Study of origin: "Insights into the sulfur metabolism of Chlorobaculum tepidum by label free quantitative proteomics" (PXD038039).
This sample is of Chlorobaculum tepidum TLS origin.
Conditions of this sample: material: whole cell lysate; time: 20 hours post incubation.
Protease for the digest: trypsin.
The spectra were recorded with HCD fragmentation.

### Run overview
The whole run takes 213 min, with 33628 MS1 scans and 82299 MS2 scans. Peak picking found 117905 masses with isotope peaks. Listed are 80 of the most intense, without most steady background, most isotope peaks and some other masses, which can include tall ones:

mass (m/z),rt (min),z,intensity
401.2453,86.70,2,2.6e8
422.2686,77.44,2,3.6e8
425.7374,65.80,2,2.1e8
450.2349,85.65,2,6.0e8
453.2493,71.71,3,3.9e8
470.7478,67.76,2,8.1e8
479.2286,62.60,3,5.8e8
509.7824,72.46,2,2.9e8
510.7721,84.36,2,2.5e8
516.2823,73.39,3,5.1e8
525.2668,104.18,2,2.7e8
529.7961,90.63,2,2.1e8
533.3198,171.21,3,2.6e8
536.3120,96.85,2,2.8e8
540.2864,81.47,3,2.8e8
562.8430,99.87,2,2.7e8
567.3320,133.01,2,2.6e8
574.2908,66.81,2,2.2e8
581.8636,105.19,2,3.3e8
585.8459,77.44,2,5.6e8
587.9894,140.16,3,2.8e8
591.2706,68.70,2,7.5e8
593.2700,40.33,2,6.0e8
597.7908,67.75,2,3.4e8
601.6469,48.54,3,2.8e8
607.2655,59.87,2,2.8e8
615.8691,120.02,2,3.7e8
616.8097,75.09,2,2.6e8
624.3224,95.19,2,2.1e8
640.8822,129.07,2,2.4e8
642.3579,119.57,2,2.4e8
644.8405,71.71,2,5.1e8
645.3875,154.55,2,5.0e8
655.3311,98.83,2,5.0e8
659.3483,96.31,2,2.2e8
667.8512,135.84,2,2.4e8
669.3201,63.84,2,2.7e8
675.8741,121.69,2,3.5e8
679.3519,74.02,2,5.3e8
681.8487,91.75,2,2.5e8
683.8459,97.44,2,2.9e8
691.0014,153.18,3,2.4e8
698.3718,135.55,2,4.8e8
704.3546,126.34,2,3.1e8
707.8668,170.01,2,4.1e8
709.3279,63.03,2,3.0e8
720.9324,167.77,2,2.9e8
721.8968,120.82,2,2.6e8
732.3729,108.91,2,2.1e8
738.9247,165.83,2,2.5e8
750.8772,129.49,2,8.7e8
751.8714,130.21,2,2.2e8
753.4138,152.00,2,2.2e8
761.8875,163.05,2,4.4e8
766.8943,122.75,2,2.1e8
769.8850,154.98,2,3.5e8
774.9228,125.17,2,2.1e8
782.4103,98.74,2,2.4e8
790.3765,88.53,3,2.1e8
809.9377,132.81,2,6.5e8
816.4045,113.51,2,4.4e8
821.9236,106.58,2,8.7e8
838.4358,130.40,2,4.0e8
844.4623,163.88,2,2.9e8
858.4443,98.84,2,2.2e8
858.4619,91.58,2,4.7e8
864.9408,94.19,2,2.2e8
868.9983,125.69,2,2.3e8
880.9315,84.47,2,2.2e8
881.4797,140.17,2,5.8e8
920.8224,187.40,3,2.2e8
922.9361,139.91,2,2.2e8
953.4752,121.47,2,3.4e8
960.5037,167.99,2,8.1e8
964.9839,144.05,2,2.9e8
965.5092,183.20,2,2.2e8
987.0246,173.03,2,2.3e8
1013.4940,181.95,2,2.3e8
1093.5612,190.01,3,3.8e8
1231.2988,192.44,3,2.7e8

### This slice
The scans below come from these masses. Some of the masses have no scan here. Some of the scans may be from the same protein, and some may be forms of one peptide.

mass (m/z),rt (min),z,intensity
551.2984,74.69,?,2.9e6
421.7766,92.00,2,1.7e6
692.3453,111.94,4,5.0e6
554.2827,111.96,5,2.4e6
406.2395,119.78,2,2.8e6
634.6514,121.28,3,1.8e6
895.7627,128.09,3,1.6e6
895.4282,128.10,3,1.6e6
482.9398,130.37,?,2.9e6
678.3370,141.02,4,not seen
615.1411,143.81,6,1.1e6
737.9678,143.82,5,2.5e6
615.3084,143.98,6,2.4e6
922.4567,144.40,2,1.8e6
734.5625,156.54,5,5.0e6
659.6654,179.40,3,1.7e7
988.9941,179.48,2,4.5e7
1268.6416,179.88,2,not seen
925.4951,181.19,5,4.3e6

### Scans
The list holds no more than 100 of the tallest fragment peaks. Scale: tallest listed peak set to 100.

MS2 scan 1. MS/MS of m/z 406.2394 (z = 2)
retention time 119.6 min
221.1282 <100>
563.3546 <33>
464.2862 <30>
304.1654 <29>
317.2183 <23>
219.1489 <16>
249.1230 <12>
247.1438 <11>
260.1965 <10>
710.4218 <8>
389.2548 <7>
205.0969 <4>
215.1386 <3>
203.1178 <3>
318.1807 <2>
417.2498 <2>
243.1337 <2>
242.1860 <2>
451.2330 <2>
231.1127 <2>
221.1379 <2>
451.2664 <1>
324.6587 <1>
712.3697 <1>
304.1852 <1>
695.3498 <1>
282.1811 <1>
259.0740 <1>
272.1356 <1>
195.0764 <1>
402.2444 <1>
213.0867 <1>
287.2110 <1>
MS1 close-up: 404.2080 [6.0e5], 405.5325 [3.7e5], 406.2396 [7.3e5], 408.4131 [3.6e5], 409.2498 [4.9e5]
Rank 1: TFVFGLK
Probability correct: 99%
Protein: TonB-dependent receptor-related protein (CT0935, Q8KDV9)
Peak assignments: 205.0969 internal FG; 219.1489 internal FV-CO; 221.1282 a2+; 231.1127 b2-H2O+; 242.1860 y2-H2O+; 247.1438 internal FV; 249.1230 b2+; 260.1965 y2+; 282.1811 y5++; 304.1654 internal VFG; 317.2183 y3+; 318.1807 internal FGL; 417.2498 internal VFGL; 451.2330 internal FVFG; 464.2862 y4+; 563.3546 y5+; 710.4218 y6+

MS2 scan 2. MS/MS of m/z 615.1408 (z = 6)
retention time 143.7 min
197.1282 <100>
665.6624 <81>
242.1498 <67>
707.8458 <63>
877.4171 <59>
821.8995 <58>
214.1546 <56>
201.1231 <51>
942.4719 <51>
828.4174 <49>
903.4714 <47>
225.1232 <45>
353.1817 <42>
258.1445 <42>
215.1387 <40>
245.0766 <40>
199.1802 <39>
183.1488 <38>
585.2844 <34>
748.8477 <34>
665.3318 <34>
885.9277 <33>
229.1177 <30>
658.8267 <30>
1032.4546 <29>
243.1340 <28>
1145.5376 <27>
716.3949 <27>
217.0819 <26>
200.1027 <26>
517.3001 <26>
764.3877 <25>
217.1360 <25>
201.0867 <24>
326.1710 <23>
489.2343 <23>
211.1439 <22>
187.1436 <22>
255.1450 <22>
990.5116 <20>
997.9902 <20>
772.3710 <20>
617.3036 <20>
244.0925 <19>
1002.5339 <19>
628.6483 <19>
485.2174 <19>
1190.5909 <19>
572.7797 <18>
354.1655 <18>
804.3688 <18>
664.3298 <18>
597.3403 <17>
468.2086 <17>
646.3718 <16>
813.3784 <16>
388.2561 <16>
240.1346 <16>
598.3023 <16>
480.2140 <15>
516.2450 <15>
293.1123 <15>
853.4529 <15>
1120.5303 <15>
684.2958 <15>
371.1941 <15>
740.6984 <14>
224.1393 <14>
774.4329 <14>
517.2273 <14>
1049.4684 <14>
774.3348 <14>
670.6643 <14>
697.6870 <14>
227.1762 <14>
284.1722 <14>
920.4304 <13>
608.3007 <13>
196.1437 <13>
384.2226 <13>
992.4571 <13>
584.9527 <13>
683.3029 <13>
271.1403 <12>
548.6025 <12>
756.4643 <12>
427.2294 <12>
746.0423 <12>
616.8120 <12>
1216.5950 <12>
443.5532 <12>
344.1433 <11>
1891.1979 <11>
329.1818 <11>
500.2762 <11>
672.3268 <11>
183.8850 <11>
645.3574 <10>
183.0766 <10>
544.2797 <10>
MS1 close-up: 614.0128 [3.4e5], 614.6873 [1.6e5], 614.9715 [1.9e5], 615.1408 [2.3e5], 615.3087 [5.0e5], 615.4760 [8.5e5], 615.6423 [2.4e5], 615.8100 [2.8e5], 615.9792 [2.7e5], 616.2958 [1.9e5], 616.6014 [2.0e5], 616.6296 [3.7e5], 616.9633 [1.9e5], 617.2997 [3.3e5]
Rank 1: QIEYEEKEIAQAEIQLQDISHAEHHAQELQK
Probability correct: 99%
Protein: C4-type zinc ribbon domain-containing protein (CT1375, Q8KCN8)
Peak assignments: 183.0766 internal AE-H2O; 200.1027 internal AQ; 201.0867 internal AE; 201.1231 internal IS; 214.1546 a2+; 215.1387 internal IE-CO; 224.1393 b2-H2O+; 225.1232 b2-NH3+; 242.1498 b2+; 243.1340 internal IE; 244.0925 internal QD; 258.1445 y2-NH3+; 271.1403 internal AQA; 293.1123 internal EY; 353.1817 b3-H2O+; 354.1655 b3-NH3+; 371.1941 b3+; 384.2226 internal IAQA; 388.2561 y3+; 427.2294 y7++; 500.2762 y4-NH3+; 516.2450 b4-H2O+; 517.2273 b4-NH3+; 517.3001 y4+; 572.7797 b9-H2O++; 608.3007 b10-H2O++; 617.3036 b10++; 628.6483 y16+++; 645.3574 y5+; 664.3298 y11++; 672.3268 b11-H2O++; 707.8458 y12++; 716.3949 y6+; 764.3877 y13++; 772.3710 b13-H2O++; 774.3348 b6-H2O+; 821.8995 y14++; 853.4529 y7+; 877.4171 y15-NH3++; 885.9277 y15++; 920.4304 b7+; 942.4719 y16++; 990.5116 y8+; 997.9902 y17-NH3++; 1032.4546 b8-NH3+; 1145.5376 b9-NH3+; 1190.5909 y10+
Likely co-fragmented peptide: DLVEQAVAMVR, 2+, precursor 615.83. Ions: 229.1177 b2+; 585.2844 b5+; 646.3718 y6+; 774.4329 y7+; 903.4714 y8+; 1002.5339 y9+

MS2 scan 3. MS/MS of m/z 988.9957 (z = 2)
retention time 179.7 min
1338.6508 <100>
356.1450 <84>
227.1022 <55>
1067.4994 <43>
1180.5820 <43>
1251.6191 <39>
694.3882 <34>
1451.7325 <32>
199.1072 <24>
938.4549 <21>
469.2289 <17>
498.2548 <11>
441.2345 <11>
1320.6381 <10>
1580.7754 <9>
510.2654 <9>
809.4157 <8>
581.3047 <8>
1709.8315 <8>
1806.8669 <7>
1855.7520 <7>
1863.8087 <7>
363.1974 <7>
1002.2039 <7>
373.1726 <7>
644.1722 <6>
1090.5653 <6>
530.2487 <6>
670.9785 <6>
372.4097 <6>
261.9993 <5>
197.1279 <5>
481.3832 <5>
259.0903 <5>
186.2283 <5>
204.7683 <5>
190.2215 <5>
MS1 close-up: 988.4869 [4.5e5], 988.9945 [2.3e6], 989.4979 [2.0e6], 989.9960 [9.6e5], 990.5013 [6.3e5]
Rank 1: GLPEEISALEEDLAFTSR
Probability correct: 99%
Protein: C4-type zinc ribbon domain-containing protein (CT1375, Q8KCN8)
Peak assignments: 199.1072 internal PE-CO; 227.1022 internal PE; 259.0903 internal EE; 356.1450 internal PEE; 363.1974 y3+; 469.2289 internal LPEE; 510.2654 y4+; 581.3047 y5+; 694.3882 y6+; 809.4157 y7+; 938.4549 y8+; 1067.4994 y9+; 1180.5820 y10+; 1251.6191 y11+; 1320.6381 y12-H2O+; 1338.6508 y12+; 1451.7325 y13+; 1580.7754 y14+; 1709.8315 y15+; 1806.8669 y16+

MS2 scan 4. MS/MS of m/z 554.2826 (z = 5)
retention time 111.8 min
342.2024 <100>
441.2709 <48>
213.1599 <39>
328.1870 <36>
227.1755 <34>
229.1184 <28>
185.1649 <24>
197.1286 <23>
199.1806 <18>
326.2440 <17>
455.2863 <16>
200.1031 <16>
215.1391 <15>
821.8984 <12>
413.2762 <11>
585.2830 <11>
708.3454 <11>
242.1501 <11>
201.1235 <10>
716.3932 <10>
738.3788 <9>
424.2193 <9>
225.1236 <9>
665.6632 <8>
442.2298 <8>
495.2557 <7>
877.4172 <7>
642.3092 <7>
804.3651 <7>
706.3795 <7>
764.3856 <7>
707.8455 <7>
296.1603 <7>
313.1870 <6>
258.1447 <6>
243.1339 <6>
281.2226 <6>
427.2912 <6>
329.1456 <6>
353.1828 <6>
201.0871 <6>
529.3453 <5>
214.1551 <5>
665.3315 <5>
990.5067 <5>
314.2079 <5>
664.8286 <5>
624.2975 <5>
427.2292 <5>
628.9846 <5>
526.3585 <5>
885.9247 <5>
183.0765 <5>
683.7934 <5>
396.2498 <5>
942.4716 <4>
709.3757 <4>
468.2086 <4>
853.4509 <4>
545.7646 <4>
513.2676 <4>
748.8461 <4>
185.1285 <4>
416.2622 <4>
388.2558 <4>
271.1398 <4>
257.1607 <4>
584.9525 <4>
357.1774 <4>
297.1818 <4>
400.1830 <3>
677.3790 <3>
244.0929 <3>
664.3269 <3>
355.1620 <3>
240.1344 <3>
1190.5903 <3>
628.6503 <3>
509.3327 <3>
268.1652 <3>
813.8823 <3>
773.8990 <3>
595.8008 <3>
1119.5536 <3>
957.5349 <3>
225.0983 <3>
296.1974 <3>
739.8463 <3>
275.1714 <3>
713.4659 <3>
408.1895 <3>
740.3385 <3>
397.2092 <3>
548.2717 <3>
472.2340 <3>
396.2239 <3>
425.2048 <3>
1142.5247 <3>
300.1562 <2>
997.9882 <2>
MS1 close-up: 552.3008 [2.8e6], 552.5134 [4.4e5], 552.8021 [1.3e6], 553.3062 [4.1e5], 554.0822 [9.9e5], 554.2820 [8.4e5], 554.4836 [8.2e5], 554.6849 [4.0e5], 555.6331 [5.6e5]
Rank 1: EIAQAEIQLQDISHAEHHAQELQK at M+1
Probability correct: 99%
Protein: C4-type zinc ribbon domain-containing protein (CT1375, Q8KCN8)
Peak assignments: 215.1391 a2+; 225.1236 b2-H2O+; 243.1339 b2+; 257.1607 y2-H2O+; 258.1447 y2-NH3+; 271.1398 internal AQA; 275.1714 y2+; 296.1603 b3-H2O+; 313.1870 internal IAQ; 329.1456 internal QAE; 357.1774 internal LQD; 388.2558 y3+; 400.1830 internal AQAE; 424.2193 b4-H2O+; 425.2048 b4-NH3+; 427.2292 y7++; 442.2298 b4+; 472.2340 y12+++; 495.2557 b5-H2O+; 513.2676 b5+; 548.2717 y14+++; 595.8008 y10++; 624.2975 b6-H2O+; 628.6503 y16+++; 628.9846 y16+++ 13C; 642.3092 b6+; 664.3269 y11++; 664.8286 y11++ 13C; 665.3315 y11++ 13C2; 707.8455 y12++; 708.3454 y12++ 13C; 716.3932 y6+; 764.3856 y13++; 821.8984 y14++; 853.4509 y7+; 877.4172 y15-NH3++; 885.9247 y15++; 942.4716 y16++; 990.5067 y8+; 997.9882 y17-NH3++; 1119.5536 y9+; 1190.5903 y10+

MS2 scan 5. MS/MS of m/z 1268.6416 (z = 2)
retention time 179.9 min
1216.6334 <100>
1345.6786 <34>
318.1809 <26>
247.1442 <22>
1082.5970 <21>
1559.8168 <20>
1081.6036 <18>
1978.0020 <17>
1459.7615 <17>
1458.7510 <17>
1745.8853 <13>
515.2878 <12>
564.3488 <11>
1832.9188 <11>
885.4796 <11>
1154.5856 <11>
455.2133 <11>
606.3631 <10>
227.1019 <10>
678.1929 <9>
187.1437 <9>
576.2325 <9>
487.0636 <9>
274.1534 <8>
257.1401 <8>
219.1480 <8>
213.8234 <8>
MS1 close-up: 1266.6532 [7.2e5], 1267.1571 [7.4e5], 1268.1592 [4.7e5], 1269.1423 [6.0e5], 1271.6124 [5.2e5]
Rank 1: VFALEGSSWTLEPYAGYTYLLR
Probability correct: 90%
Protein: TonB-dependent receptor-related protein (CT0935, Q8KDV9)
Peak assignments: 219.1480 a2+; 227.1019 internal EP; 247.1442 b2+; 318.1809 b3+; 564.3488 y4+; 885.4796 y7+; 1216.6334 y10+; 1345.6786 y11+; 1458.7510 y12+; 1459.7615 y12+ 13C; 1559.8168 y13+; 1745.8853 y14+; 1832.9188 y15+

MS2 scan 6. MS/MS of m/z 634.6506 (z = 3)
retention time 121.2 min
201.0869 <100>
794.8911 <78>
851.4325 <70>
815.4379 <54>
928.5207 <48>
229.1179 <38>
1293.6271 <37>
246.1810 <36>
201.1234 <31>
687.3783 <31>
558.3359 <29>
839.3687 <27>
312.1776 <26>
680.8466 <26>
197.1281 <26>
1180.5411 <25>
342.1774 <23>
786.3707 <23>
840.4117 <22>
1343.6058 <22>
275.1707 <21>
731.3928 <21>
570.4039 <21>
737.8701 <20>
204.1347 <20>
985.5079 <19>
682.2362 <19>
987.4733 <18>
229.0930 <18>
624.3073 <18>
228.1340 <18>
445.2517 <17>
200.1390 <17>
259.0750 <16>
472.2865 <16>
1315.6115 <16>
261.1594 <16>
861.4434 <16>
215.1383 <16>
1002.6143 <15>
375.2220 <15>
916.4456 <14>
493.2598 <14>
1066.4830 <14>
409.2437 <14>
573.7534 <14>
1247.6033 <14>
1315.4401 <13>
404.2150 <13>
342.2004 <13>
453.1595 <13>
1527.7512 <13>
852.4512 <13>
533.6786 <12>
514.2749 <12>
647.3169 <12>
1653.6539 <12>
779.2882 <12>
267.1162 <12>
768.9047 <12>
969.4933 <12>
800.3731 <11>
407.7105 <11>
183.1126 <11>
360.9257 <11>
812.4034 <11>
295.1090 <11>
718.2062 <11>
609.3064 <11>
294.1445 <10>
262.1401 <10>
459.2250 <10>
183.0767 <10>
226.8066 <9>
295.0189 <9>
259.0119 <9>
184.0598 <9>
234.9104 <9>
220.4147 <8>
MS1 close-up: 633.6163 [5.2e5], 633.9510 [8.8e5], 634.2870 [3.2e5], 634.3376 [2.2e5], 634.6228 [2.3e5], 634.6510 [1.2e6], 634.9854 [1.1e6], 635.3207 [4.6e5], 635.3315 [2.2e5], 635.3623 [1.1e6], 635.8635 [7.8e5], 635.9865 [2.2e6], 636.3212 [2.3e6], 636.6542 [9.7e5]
Rank 1: AEINNLFDREYQYVK
Probability correct: 99%
Protein: TonB-dependent receptor-related protein (CT0935, Q8KDV9)
Peak assignments: 183.0767 b2-H2O+; 201.0869 b2+; 246.1810 y2+; 342.1774 y5-NH3++; 409.2437 y3+; 493.2598 y7++; 624.3073 y9++; 680.8466 y10++; 737.8701 y11++; 786.3707 y12-NH3++; 794.8911 y12++; 851.4325 y13++; 985.5079 y7+; 1247.6033 y9+
Likely co-fragmented peptide: EM[Oxidation]EEFPPYELDVEAGK, 3+, precursor 633.62. Ions: 204.1347 y2+; 275.1707 y3+; 404.2150 y4+; 682.2362 b5+; 731.3928 y7+; 779.2882 b6+

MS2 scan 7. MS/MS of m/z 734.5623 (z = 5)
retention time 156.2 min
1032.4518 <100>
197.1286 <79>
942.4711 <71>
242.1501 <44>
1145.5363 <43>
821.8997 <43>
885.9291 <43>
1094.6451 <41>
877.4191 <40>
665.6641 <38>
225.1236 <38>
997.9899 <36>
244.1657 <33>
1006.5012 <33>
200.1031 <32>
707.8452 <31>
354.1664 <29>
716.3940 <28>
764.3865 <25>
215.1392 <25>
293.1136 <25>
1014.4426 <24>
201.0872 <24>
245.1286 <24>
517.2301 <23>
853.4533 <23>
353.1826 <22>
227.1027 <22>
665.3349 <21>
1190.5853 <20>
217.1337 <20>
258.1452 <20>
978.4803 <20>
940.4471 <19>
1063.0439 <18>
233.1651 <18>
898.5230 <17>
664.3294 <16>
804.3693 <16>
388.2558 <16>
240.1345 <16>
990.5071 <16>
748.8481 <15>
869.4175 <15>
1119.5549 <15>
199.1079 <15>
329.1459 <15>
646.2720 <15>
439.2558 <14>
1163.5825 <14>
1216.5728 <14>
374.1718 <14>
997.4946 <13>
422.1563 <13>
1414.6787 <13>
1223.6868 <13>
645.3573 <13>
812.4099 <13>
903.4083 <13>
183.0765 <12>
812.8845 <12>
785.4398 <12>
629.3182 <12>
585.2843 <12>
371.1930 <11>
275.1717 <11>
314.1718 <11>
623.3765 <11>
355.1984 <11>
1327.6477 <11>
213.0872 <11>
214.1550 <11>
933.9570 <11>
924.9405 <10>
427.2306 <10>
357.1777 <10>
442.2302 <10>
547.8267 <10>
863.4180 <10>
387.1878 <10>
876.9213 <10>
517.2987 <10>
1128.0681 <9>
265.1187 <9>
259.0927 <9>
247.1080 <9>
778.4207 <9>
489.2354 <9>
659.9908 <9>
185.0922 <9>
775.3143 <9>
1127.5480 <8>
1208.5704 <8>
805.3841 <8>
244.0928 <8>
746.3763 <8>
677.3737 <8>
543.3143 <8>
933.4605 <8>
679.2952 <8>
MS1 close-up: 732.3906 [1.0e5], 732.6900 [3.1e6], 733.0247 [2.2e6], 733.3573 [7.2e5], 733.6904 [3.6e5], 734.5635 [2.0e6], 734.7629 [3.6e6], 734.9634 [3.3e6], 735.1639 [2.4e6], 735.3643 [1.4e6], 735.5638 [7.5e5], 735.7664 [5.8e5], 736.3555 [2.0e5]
Compared with scan 2, this peptide measures about 17.03 Da lighter. The peaks in common include that scan's y8+, y10+, y11++, y12++, y13++, y14++, y15++ and y16++. Shifted by that mass: scan 2's b2+ to 225.1236, b3+ to 354.1664, b7+ to 903.4083.
Rank 1: [Gln->pyro-Glu]-QIEYEEKEIAQAEIQLQDISHAEHHAQELQK
Probability correct: 99%
Protein: C4-type zinc ribbon domain-containing protein (CT1375, Q8KCN8)
Peak assignments: 183.0765 internal AE-H2O; 197.1286 a2+; 200.1031 internal AQ; 201.0872 internal AE; 214.1550 internal IQ-CO; 225.1236 b2+; 242.1501 internal IQ; 244.0928 internal QD; 258.1452 y2-NH3+; 259.0927 internal EE; 265.1187 internal EY-CO; 275.1717 y2+; 293.1136 internal EY; 314.1718 internal EIA; 329.1459 internal QAE; 353.1826 internal EIQ-H2O; 354.1664 b3+; 357.1777 internal LQD; 371.1930 internal EIQ; 387.1878 internal EEK; 388.2558 y3+; 422.1563 internal EYE; 427.2306 y7++; 442.2302 internal EIAQ; 489.2354 a4+; 517.2301 b4+; 517.2987 y4+; 645.3573 y5+; 646.2720 b5+; 664.3294 y11++; 707.8452 y12++; 716.3940 y6+; 764.3865 y13++; 775.3143 b6+; 821.8997 y14++; 853.4533 y7+; 876.9213 y15-H2O++; 877.4191 y15-NH3++; 885.9291 y15++; 903.4083 b7+; 933.4605 y16-H2O++; 933.9570 y16-NH3++; 942.4711 y16++; 990.5071 y8+; 997.4946 y17-H2O++; 997.9899 y17-NH3++; 1006.5012 y17++; 1014.4426 b8-H2O+; 1032.4518 b8+; 1063.0439 y18++; 1119.5549 y9+; 1128.0681 b19++; 1145.5363 b9+; 1190.5853 y10+; 1216.5728 b10+; 1327.6477 y11+; 1414.6787 y12+

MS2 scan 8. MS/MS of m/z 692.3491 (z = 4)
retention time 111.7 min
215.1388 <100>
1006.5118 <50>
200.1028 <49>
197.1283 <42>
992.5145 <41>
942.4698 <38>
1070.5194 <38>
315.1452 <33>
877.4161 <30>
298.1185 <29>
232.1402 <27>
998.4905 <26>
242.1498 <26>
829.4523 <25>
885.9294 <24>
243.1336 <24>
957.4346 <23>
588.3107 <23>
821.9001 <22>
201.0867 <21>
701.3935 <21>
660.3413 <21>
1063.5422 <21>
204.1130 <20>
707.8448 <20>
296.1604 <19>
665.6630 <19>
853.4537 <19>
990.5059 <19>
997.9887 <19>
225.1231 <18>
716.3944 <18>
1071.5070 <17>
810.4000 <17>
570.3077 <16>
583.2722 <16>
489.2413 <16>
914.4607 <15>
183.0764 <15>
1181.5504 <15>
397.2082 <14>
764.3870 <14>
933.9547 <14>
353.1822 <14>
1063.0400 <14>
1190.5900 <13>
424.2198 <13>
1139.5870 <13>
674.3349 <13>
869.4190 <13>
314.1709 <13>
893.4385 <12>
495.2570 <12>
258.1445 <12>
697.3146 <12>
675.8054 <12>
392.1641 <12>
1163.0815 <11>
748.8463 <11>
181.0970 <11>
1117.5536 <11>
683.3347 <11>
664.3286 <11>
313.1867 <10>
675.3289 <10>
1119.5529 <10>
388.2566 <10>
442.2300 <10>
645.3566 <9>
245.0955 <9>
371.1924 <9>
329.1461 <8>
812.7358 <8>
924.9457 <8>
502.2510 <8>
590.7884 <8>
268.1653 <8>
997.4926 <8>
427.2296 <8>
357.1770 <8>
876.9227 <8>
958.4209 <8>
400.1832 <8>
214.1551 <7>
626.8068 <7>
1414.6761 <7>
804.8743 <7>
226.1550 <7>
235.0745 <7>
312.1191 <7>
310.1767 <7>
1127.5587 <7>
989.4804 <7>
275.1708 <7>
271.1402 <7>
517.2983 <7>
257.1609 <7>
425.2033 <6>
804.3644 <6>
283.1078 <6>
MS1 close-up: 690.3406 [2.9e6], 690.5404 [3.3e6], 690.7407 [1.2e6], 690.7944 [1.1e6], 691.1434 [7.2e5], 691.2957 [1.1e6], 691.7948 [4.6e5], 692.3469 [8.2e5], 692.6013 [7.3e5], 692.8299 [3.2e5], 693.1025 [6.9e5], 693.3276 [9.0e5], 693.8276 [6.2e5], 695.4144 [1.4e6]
Relative to scan 2, this peptide measures about 919.43 Da lighter. Shared peaks include that scan's y8+, y10+, y11++, y12++, y13++, y14++, y15++ and y16++.
Rank 1: EIAQAEIQLQDISHAEHHAQELQK
Probability correct: 99%
Protein: C4-type zinc ribbon domain-containing protein (CT1375, Q8KCN8)
Peak assignments: 183.0764 internal AE-H2O; 200.1028 internal AQ; 201.0867 internal AE; 214.1551 internal IQ-CO; 215.1388 a2+; 225.1231 b2-H2O+; 242.1498 internal IQ; 243.1336 b2+; 257.1609 y2-H2O+; 258.1445 y2-NH3+; 271.1402 internal AQA; 275.1708 y2+; 296.1604 b3-H2O+; 313.1867 internal IAQ; 314.1709 b3+; 329.1461 internal QAE; 353.1822 internal EIQ-H2O; 357.1770 internal LQD; 371.1924 internal EIQ; 388.2566 y3+; 400.1832 internal AQAE; 424.2198 b4-H2O+; 425.2033 b4-NH3+; 427.2296 y7++; 442.2300 b4+; 495.2570 b5-H2O+; 517.2983 y4+; 645.3566 y5+; 664.3286 y11++; 707.8448 y12++; 716.3944 y6+; 764.3870 y13++; 821.9001 y14++; 853.4537 y7+; 876.9227 y15-H2O++; 877.4161 y15-NH3++; 885.9294 y15++; 933.9547 y16-NH3++; 942.4698 y16++; 990.5059 y8+; 997.4926 y17-H2O++; 997.9887 y17-NH3++; 998.4905 y17-NH3++ 13C; 1063.0400 y18++; 1063.5422 y18++ 13C; 1119.5529 y9+; 1127.5587 y19++; 1163.0815 y20++; 1181.5504 b21-NH3++; 1190.5900 y10+; 1414.6761 y12+

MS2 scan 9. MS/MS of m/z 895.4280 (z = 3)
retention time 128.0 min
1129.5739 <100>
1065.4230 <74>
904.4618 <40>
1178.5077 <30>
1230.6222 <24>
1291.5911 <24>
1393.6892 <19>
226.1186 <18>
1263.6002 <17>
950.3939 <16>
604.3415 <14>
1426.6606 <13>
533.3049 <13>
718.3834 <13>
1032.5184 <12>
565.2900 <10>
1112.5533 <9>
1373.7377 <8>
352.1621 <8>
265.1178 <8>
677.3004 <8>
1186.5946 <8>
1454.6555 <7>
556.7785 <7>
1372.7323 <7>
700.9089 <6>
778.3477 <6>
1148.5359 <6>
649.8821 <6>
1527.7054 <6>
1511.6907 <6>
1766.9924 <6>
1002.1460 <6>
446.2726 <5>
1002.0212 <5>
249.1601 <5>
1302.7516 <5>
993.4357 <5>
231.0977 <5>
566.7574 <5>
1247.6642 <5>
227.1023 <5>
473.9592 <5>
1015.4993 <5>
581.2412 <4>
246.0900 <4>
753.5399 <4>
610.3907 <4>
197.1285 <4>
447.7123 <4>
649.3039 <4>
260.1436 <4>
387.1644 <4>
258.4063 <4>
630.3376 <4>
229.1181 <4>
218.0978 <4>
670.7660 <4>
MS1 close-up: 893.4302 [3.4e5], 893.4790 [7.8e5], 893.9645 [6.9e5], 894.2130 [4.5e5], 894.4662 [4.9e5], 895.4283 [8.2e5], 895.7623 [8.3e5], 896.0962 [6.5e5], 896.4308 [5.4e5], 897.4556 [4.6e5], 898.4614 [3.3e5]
Rank 1: YRDNQTGDDLLYTPQWNASTGLR
Probability correct: 99%
Protein: TonB-dependent receptor-related protein (CT0935, Q8KDV9)
Peak assignments: 226.1186 internal PQ; 229.1181 internal DL; 265.1178 internal YT; 446.2726 y4+; 533.3049 y5+; 556.7785 y10-NH3++; 565.2900 y10++; 581.2412 b10-NH3++; 604.3415 y6+; 649.3039 a5+; 677.3004 b5+; 718.3834 y7+; 778.3477 b6+; 904.4618 y8+; 950.3939 b8+; 1015.4993 y9-NH3+; 1032.5184 y9+; 1065.4230 b9+; 1112.5533 y10-NH3+; 1129.5739 y10+; 1178.5077 b10+; 1230.6222 y11+; 1263.6002 a11+; 1291.5911 b11+; 1393.6892 y12+; 1426.6606 a12+; 1454.6555 b12+

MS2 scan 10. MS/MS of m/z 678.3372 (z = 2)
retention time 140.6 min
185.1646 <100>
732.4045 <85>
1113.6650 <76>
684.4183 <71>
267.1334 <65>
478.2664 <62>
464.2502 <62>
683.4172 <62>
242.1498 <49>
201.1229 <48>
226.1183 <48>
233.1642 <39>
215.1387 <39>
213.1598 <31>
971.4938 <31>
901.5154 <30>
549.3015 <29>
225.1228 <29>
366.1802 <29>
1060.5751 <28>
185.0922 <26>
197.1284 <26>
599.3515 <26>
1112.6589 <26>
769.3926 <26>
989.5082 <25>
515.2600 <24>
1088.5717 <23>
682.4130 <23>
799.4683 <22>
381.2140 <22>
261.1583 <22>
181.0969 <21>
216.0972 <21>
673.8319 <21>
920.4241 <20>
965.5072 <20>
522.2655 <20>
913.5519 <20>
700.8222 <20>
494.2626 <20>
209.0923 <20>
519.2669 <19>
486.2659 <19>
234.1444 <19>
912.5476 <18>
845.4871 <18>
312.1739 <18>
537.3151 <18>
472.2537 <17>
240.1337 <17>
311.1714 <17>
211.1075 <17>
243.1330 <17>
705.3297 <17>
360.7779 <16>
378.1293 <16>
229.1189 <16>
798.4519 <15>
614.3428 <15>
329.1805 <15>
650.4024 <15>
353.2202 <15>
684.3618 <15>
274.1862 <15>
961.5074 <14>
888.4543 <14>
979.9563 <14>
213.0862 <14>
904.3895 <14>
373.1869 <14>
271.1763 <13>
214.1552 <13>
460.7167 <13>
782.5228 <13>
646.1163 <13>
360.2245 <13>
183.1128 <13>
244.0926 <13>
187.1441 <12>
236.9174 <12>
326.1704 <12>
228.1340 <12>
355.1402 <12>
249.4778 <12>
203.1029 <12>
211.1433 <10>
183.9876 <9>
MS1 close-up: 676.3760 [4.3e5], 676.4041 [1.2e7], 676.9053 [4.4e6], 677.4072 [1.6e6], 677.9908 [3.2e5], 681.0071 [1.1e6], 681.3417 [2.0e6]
Rank 1: no reliable match

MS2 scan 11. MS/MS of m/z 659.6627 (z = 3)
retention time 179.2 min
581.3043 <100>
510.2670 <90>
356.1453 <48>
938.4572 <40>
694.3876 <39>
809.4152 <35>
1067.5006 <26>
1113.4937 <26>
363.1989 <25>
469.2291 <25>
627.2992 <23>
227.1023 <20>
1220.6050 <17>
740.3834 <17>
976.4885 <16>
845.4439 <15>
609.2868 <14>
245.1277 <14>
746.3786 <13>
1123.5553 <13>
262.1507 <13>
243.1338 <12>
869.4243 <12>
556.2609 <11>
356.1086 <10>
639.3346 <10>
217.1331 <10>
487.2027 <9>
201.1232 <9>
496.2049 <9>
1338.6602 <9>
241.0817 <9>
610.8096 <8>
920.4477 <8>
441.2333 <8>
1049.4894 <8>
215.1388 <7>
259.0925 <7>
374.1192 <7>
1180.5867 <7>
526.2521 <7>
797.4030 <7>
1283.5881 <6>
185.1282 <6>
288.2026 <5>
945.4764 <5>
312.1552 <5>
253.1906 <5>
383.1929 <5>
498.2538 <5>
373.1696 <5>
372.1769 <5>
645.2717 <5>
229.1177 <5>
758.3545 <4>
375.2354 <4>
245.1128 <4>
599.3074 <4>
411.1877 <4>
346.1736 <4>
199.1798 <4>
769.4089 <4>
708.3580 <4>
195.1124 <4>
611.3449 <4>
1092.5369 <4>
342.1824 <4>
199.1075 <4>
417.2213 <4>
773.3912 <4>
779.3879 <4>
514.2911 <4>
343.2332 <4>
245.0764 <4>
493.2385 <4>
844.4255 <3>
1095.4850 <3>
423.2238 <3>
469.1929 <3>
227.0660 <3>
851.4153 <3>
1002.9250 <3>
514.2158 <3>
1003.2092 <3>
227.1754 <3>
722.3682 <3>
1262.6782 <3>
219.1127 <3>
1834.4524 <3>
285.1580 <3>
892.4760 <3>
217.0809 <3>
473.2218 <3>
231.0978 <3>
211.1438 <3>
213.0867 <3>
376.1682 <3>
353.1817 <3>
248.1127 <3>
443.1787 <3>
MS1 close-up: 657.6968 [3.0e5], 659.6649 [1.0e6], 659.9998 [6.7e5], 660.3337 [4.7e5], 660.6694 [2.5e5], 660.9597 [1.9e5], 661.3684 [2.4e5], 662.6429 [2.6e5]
Same neutral mass as scan 3, at another charge. The peaks in common include scan 3's y4+, y5+, y6+, y7+, y8+, y9+, y10+ and y12+.
Rank 1: GLPEEISALEEDLAFTSR
Probability correct: 99%
Protein: C4-type zinc ribbon domain-containing protein (CT1375, Q8KCN8)
Peak assignments: 185.1282 internal AL; 199.1075 internal PE-CO; 201.1232 internal IS; 211.1438 internal LP; 215.1388 internal EI-CO; 217.0809 internal ED-CO; 219.1127 internal AF; 227.0660 internal ED-H2O; 227.1023 internal PE; 229.1177 internal DL; 231.0978 internal EE-CO; 241.0817 internal EE-H2O; 243.1338 internal EI; 245.0764 internal ED; 245.1277 y2-NH3+; 259.0925 internal EE; 262.1507 y2+; 346.1736 y3-NH3+; 356.1086 internal EED-H2O; 356.1453 internal PEE; 363.1989 y3+; 372.1769 internal EEI; 374.1192 internal EED; 469.2291 internal LPEE; 487.2027 internal LEED; 493.2385 y4-NH3+; 498.2538 a5+; 510.2670 y4+; 526.2521 b5+; 556.2609 internal PEEIS; 581.3043 y5+; 627.2992 internal PEEISA; 639.3346 b6+; 694.3876 y6+; 708.3580 b7-H2O+; 769.4089 a8+; 779.3879 b8-H2O+; 797.4030 b8+; 809.4152 y7+; 892.4760 b9-H2O+; 920.4477 y8-H2O+; 938.4572 y8+; 1049.4894 y9-H2O+; 1067.5006 y9+; 1180.5867 y10+; 1338.6602 y12+

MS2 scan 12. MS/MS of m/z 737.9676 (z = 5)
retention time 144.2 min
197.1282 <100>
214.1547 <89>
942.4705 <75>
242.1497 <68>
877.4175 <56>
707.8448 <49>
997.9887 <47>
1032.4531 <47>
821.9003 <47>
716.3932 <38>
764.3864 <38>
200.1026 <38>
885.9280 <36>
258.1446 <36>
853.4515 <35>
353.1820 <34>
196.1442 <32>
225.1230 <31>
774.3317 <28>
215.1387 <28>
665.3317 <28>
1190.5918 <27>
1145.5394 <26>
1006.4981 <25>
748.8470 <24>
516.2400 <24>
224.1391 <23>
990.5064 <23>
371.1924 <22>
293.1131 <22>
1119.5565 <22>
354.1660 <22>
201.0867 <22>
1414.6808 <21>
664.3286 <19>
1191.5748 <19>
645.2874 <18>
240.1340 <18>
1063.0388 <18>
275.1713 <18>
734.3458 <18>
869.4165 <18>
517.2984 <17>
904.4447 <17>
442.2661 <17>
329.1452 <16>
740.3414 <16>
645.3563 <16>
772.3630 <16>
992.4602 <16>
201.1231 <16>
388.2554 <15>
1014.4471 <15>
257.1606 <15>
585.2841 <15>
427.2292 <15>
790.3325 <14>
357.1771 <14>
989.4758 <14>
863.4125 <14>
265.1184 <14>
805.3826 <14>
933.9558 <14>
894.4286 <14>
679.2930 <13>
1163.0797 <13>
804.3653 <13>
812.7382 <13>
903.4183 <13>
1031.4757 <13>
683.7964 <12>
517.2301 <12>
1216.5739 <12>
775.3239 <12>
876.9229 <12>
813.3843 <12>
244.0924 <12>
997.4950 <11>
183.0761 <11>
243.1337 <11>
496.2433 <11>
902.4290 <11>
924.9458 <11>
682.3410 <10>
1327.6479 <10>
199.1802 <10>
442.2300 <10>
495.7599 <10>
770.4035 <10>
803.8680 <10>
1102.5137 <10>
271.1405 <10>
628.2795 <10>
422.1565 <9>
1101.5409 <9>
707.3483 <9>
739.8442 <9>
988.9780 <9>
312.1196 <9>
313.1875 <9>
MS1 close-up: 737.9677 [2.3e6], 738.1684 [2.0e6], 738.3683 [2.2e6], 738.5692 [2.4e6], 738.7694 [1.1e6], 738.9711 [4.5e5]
Same neutral mass as scan 2, at another charge. The peaks in common include that scan's y8+, y10+, y11++, y12++, y13++, y14++, y15++ and y16++.
Rank 1: QIEYEEKEIAQAEIQLQDISHAEHHAQELQK
Probability correct: 99%
Protein: C4-type zinc ribbon domain-containing protein (CT1375, Q8KCN8)
Peak assignments: 183.0761 internal AE-H2O; 200.1026 internal AQ; 201.0867 internal AE; 201.1231 internal IS; 214.1547 a2+; 215.1387 internal IE-CO; 224.1391 b2-H2O+; 225.1230 b2-NH3+; 242.1497 b2+; 243.1337 internal IE; 244.0924 internal QD; 257.1606 y2-H2O+; 258.1446 y2-NH3+; 265.1184 internal EY-CO; 271.1405 internal AQA; 275.1713 y2+; 293.1131 internal EY; 313.1875 internal IAQ; 329.1452 internal QAE; 353.1820 b3-H2O+; 354.1660 b3-NH3+; 357.1771 internal LQD; 371.1924 b3+; 388.2554 y3+; 422.1565 internal EYE; 427.2292 y7++; 442.2300 internal EIAQ; 442.2661 internal KEIA; 495.7599 y8++; 516.2400 b4-H2O+; 517.2301 b4-NH3+; 517.2984 y4+; 645.2874 b5-H2O+; 645.3563 y5+; 664.3286 y11++; 707.8448 y12++; 716.3932 y6+; 764.3864 y13++; 772.3630 b13-H2O++; 774.3317 b6-H2O+; 813.3843 y14-NH3++; 821.9003 y14++; 853.4515 y7+; 876.9229 y15-H2O++; 877.4175 y15-NH3++; 885.9280 y15++; 902.4290 b7-H2O+; 933.9558 y16-NH3++; 942.4705 y16++; 990.5064 y8+; 997.4950 y17-H2O++; 997.9887 y17-NH3++; 1006.4981 y17++; 1031.4757 b8-H2O+; 1032.4531 b8-NH3+; 1063.0388 y18++; 1101.5409 y9-H2O+; 1119.5565 y9+; 1145.5394 b9-NH3+; 1163.0797 y20++; 1190.5918 y10+; 1216.5739 b10-NH3+; 1327.6479 y11+; 1414.6808 y12+

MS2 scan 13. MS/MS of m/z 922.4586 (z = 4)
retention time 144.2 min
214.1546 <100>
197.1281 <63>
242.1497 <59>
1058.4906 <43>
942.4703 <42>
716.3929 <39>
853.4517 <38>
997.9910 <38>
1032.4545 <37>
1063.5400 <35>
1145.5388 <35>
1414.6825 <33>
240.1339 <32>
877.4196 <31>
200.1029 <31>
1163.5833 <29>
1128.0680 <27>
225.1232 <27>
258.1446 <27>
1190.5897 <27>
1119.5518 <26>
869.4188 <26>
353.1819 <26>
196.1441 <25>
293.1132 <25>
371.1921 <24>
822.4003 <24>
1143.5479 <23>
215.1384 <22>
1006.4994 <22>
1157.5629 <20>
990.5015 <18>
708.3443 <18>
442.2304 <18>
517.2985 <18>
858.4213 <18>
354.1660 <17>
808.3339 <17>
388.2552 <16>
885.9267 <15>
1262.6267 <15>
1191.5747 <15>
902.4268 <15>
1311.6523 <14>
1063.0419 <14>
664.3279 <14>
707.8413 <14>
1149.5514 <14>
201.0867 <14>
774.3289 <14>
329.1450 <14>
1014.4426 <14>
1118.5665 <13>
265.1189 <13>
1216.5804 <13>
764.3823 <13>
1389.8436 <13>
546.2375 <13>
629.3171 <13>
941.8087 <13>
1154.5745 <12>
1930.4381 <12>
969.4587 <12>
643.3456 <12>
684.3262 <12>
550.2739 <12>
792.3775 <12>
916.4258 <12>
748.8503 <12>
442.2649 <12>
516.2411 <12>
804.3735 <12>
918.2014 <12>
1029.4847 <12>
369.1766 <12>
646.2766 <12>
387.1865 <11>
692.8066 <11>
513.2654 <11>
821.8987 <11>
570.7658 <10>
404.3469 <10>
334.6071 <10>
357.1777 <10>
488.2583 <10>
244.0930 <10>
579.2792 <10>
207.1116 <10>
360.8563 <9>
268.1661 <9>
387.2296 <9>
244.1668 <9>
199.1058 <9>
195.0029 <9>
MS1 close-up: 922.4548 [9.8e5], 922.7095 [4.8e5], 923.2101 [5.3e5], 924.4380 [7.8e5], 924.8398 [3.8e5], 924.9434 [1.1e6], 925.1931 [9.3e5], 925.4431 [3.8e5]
Rank 1: QIEYEEKEIAQAEIQLQDISHAEHHAQELQK at M+1
Probability correct: 99%
Protein: C4-type zinc ribbon domain-containing protein (CT1375, Q8KCN8)
Peak assignments: 200.1029 internal AQ; 201.0867 internal AE; 214.1546 a2+; 225.1232 b2-NH3+; 242.1497 b2+; 244.0930 internal QD; 258.1446 y2-NH3+; 265.1189 internal EY-CO; 293.1132 internal EY; 329.1450 internal QAE; 353.1819 b3-H2O+; 354.1660 b3-NH3+; 357.1777 internal LQD; 369.1766 internal EEK-H2O; 371.1921 b3+; 387.1865 internal EEK; 388.2552 y3+; 442.2304 internal EIAQ; 442.2649 internal KEIA; 516.2411 b4-H2O+; 517.2985 y4+; 646.2766 b5-NH3+; 664.3279 y11++; 707.8413 y12++; 708.3443 b12-NH3++; 716.3929 y6+; 764.3823 y13++; 774.3289 b6-H2O+; 821.8987 y14++; 822.4003 y14++ 13C; 853.4517 y7+; 877.4196 y15-NH3++; 885.9267 y15++; 902.4268 b7-H2O+; 942.4703 y16++; 990.5015 y8+; 997.9910 y17-NH3++; 1006.4994 y17++; 1032.4545 b8-NH3+; 1063.0419 y18++; 1063.5400 y18++ 13C; 1118.5665 y19-H2O++; 1119.5518 y9+; 1145.5388 b9-NH3+; 1154.5745 y20-NH3++; 1190.5897 y10+; 1216.5804 b10-NH3+; 1262.6267 y22++; 1414.6825 y12+

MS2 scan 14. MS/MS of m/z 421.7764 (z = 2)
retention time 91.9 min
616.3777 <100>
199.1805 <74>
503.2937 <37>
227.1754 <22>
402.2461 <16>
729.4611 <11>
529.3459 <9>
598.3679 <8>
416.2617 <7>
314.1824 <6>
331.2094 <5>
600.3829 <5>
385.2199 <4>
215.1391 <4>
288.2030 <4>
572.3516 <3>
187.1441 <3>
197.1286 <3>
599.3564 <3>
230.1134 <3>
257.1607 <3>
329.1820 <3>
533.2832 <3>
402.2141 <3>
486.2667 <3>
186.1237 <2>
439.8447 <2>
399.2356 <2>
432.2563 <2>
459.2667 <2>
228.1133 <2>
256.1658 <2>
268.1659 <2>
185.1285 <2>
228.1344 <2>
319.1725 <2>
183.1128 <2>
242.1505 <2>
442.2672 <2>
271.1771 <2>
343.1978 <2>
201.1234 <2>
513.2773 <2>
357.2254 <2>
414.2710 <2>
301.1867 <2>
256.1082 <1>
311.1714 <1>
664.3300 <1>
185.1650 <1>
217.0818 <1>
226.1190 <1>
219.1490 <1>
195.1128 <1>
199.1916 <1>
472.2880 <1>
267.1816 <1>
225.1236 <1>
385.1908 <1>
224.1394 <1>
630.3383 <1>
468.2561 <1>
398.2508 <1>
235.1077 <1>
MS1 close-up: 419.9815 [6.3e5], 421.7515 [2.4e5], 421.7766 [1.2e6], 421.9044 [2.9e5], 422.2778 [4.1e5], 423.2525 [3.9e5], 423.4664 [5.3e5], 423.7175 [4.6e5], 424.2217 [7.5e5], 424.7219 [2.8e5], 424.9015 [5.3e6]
Rank 1: LILTAGVR
Probability correct: 99%
Protein: TonB-dependent receptor-related protein (CT0935, Q8KDV9)
Peak assignments: 187.1441 internal LT-CO; 197.1286 internal LT-H2O; 199.1805 a2+; 215.1391 internal LT; 227.1754 b2+; 228.1344 internal AGV; 230.1134 internal TAG; 257.1607 y2-NH3+; 314.1824 y3-NH3+; 329.1820 internal TAGV; 331.2094 y3+; 343.1978 internal LTAG; 385.2199 y4-NH3+; 402.2461 y4+; 486.2667 y5-NH3+; 503.2937 y5+; 598.3679 y6-H2O+; 599.3564 y6-NH3+; 616.3777 y6+; 729.4611 y7+

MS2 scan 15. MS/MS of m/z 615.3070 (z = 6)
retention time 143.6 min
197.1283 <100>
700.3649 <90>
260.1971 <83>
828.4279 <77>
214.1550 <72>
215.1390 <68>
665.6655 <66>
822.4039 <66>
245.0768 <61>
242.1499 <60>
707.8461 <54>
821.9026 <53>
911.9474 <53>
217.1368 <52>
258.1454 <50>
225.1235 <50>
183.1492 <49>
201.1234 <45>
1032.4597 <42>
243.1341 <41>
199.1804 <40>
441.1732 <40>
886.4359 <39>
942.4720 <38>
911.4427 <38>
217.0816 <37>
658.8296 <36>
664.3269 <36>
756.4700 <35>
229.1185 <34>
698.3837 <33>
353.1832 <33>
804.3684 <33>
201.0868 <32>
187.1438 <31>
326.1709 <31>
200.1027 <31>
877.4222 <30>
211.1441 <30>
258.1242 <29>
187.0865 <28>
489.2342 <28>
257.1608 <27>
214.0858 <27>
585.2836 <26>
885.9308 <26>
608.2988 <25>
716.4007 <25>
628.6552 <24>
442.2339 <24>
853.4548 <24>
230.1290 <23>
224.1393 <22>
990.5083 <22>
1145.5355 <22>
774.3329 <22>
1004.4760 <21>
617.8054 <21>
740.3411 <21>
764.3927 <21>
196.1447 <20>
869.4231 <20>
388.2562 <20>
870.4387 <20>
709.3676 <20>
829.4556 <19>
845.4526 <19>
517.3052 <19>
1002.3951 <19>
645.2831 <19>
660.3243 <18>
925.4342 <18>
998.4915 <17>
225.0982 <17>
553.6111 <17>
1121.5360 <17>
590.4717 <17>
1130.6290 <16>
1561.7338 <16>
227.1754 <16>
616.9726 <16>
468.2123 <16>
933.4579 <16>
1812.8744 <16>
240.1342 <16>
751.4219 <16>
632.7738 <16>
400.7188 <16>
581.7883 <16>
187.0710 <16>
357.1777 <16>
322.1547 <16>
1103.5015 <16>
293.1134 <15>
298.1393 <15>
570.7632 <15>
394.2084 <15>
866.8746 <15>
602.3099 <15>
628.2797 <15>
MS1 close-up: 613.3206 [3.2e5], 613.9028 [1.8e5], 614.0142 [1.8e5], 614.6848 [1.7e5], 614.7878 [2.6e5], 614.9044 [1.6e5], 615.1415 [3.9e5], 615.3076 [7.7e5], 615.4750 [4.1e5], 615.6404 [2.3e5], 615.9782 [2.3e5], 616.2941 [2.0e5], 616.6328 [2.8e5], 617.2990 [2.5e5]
Rank 1: QIEYEEKEIAQAEIQLQDISHAEHHAQELQK at M+1
Probability correct: 85%
Protein: C4-type zinc ribbon domain-containing protein (CT1375, Q8KCN8)
Peak assignments: 214.1550 a2+; 224.1393 b2-H2O+; 225.1235 b2-NH3+; 242.1499 b2+; 257.1608 y2-H2O+; 258.1454 y2-NH3+; 353.1832 b3-H2O+; 357.1777 internal LQD; 388.2562 y3+; 442.2339 internal EIAQ; 517.3052 y4+; 581.7883 b9++; 608.2988 b10-H2O++; 628.6552 y16+++; 645.2831 b5-H2O+; 664.3269 y11++; 698.3837 y6-H2O+; 707.8461 y12++; 716.4007 y6+; 764.3927 y13++; 774.3329 b6-H2O+; 821.9026 y14++; 822.4039 y14++ 13C; 853.4548 y7+; 877.4222 y15-NH3++; 885.9308 y15++; 886.4359 y15++ 13C; 933.4579 y16-H2O++; 942.4720 y16++; 990.5083 y8+; 1032.4597 b8-NH3+; 1145.5355 b9-NH3+; 1561.7338 b13+

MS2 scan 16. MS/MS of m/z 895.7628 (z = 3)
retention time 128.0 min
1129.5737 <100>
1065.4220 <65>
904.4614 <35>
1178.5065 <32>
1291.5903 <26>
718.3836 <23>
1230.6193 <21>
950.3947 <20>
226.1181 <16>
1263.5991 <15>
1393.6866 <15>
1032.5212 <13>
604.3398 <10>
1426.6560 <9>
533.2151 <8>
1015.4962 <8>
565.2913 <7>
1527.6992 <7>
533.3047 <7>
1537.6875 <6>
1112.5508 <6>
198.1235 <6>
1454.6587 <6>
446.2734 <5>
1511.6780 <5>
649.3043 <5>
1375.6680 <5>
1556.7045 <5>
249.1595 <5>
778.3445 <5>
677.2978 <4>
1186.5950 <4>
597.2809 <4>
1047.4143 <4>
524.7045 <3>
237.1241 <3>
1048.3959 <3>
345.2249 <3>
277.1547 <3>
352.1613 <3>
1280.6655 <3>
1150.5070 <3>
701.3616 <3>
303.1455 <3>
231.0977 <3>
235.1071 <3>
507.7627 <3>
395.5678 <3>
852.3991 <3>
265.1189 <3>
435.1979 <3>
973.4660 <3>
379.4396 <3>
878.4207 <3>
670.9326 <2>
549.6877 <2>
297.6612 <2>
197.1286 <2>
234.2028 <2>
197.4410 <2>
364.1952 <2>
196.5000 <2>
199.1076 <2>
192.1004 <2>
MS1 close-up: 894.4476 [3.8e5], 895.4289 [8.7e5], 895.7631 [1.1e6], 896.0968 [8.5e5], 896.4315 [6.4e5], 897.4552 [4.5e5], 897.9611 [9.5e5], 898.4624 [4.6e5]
Rank 1: YRDNQTGDDLLYTPQWNASTGLR at M+1
Probability correct: 99%
Protein: TonB-dependent receptor-related protein (CT0935, Q8KDV9)
Peak assignments: 198.1235 internal PQ-CO; 199.1076 internal TP; 226.1181 internal PQ; 237.1241 internal YT-CO; 249.1595 internal LY-CO; 265.1189 internal YT; 277.1547 internal LY; 303.1455 b2-NH3+; 345.2249 y3+; 435.1979 b3+; 446.2734 y4+; 507.7627 y9-H2O++; 524.7045 b9-NH3++; 533.2151 b9++; 533.3047 y5+; 565.2913 y10++; 597.2809 internal PQWNA; 604.3398 y6+; 649.3043 a5+; 677.2978 b5+; 701.3616 y7-NH3+; 718.3836 y7+; 778.3445 b6+; 904.4614 y8+; 950.3947 b8+; 1015.4962 y9-NH3+; 1032.5212 y9+; 1047.4143 b9-H2O+; 1048.3959 b9-NH3+; 1065.4220 b9+; 1112.5508 y10-NH3+; 1129.5737 y10+; 1150.5070 a10+; 1178.5065 b10+; 1230.6193 y11+; 1263.5991 a11+; 1291.5903 b11+; 1375.6680 y12-H2O+; 1393.6866 y12+; 1426.6560 a12+; 1454.6587 b12+; 1537.6875 b13-H2O+

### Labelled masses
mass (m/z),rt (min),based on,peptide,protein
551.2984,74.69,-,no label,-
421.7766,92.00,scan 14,LILTAGVR,TonB-dependent receptor-related protein (Q8KDV9)
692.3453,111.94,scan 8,EIAQAEIQLQDISHAEHHAQELQK,C4-type zinc ribbon domain-containing protein (Q8KCN8)
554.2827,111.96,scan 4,EIAQAEIQLQDISHAEHHAQELQK at M+1,C4-type zinc ribbon domain-containing protein (Q8KCN8)
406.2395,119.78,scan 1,TFVFGLK,TonB-dependent receptor-related protein (Q8KDV9)
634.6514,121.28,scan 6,AEINNLFDREYQYVK,TonB-dependent receptor-related protein (Q8KDV9)
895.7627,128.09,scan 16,YRDNQTGDDLLYTPQWNASTGLR at M+1,TonB-dependent receptor-related protein (Q8KDV9)
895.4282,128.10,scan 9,YRDNQTGDDLLYTPQWNASTGLR,TonB-dependent receptor-related protein (Q8KDV9)
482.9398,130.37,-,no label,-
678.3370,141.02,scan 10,no label,-
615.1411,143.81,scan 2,QIEYEEKEIAQAEIQLQDISHAEHHAQELQK,C4-type zinc ribbon domain-containing protein (Q8KCN8)
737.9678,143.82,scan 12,QIEYEEKEIAQAEIQLQDISHAEHHAQELQK,C4-type zinc ribbon domain-containing protein (Q8KCN8)
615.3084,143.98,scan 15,QIEYEEKEIAQAEIQLQDISHAEHHAQELQK at M+1,C4-type zinc ribbon domain-containing protein (Q8KCN8)
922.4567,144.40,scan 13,QIEYEEKEIAQAEIQLQDISHAEHHAQELQK at M+1,C4-type zinc ribbon domain-containing protein (Q8KCN8)
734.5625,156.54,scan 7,[Gln->pyro-Glu]-QIEYEEKEIAQAEIQLQDISHAEHHAQELQK,C4-type zinc ribbon domain-containing protein (Q8KCN8)
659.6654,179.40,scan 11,GLPEEISALEEDLAFTSR,C4-type zinc ribbon domain-containing protein (Q8KCN8)
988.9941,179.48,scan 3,GLPEEISALEEDLAFTSR,C4-type zinc ribbon domain-containing protein (Q8KCN8)
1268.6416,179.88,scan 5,VFALEGSSWTLEPYAGYTYLLR,TonB-dependent receptor-related protein (Q8KDV9)
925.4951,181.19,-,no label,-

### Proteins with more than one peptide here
- Scans 1, 5, 6, 9, 14 and 16: 5 peptides of TonB-dependent receptor-related protein (CT0935, Q8KDV9). These scans cover residues 395-402, 536-580, 644-658 and 666-672 of its 675 residues.
- Scans 2, 3, 4, 7, 8, 11, 12, 13 and 15: 3 peptides of C4-type zinc ribbon domain-containing protein (CT1375, Q8KCN8). These scans cover residues 11-28 and 80-110 of its 253 residues.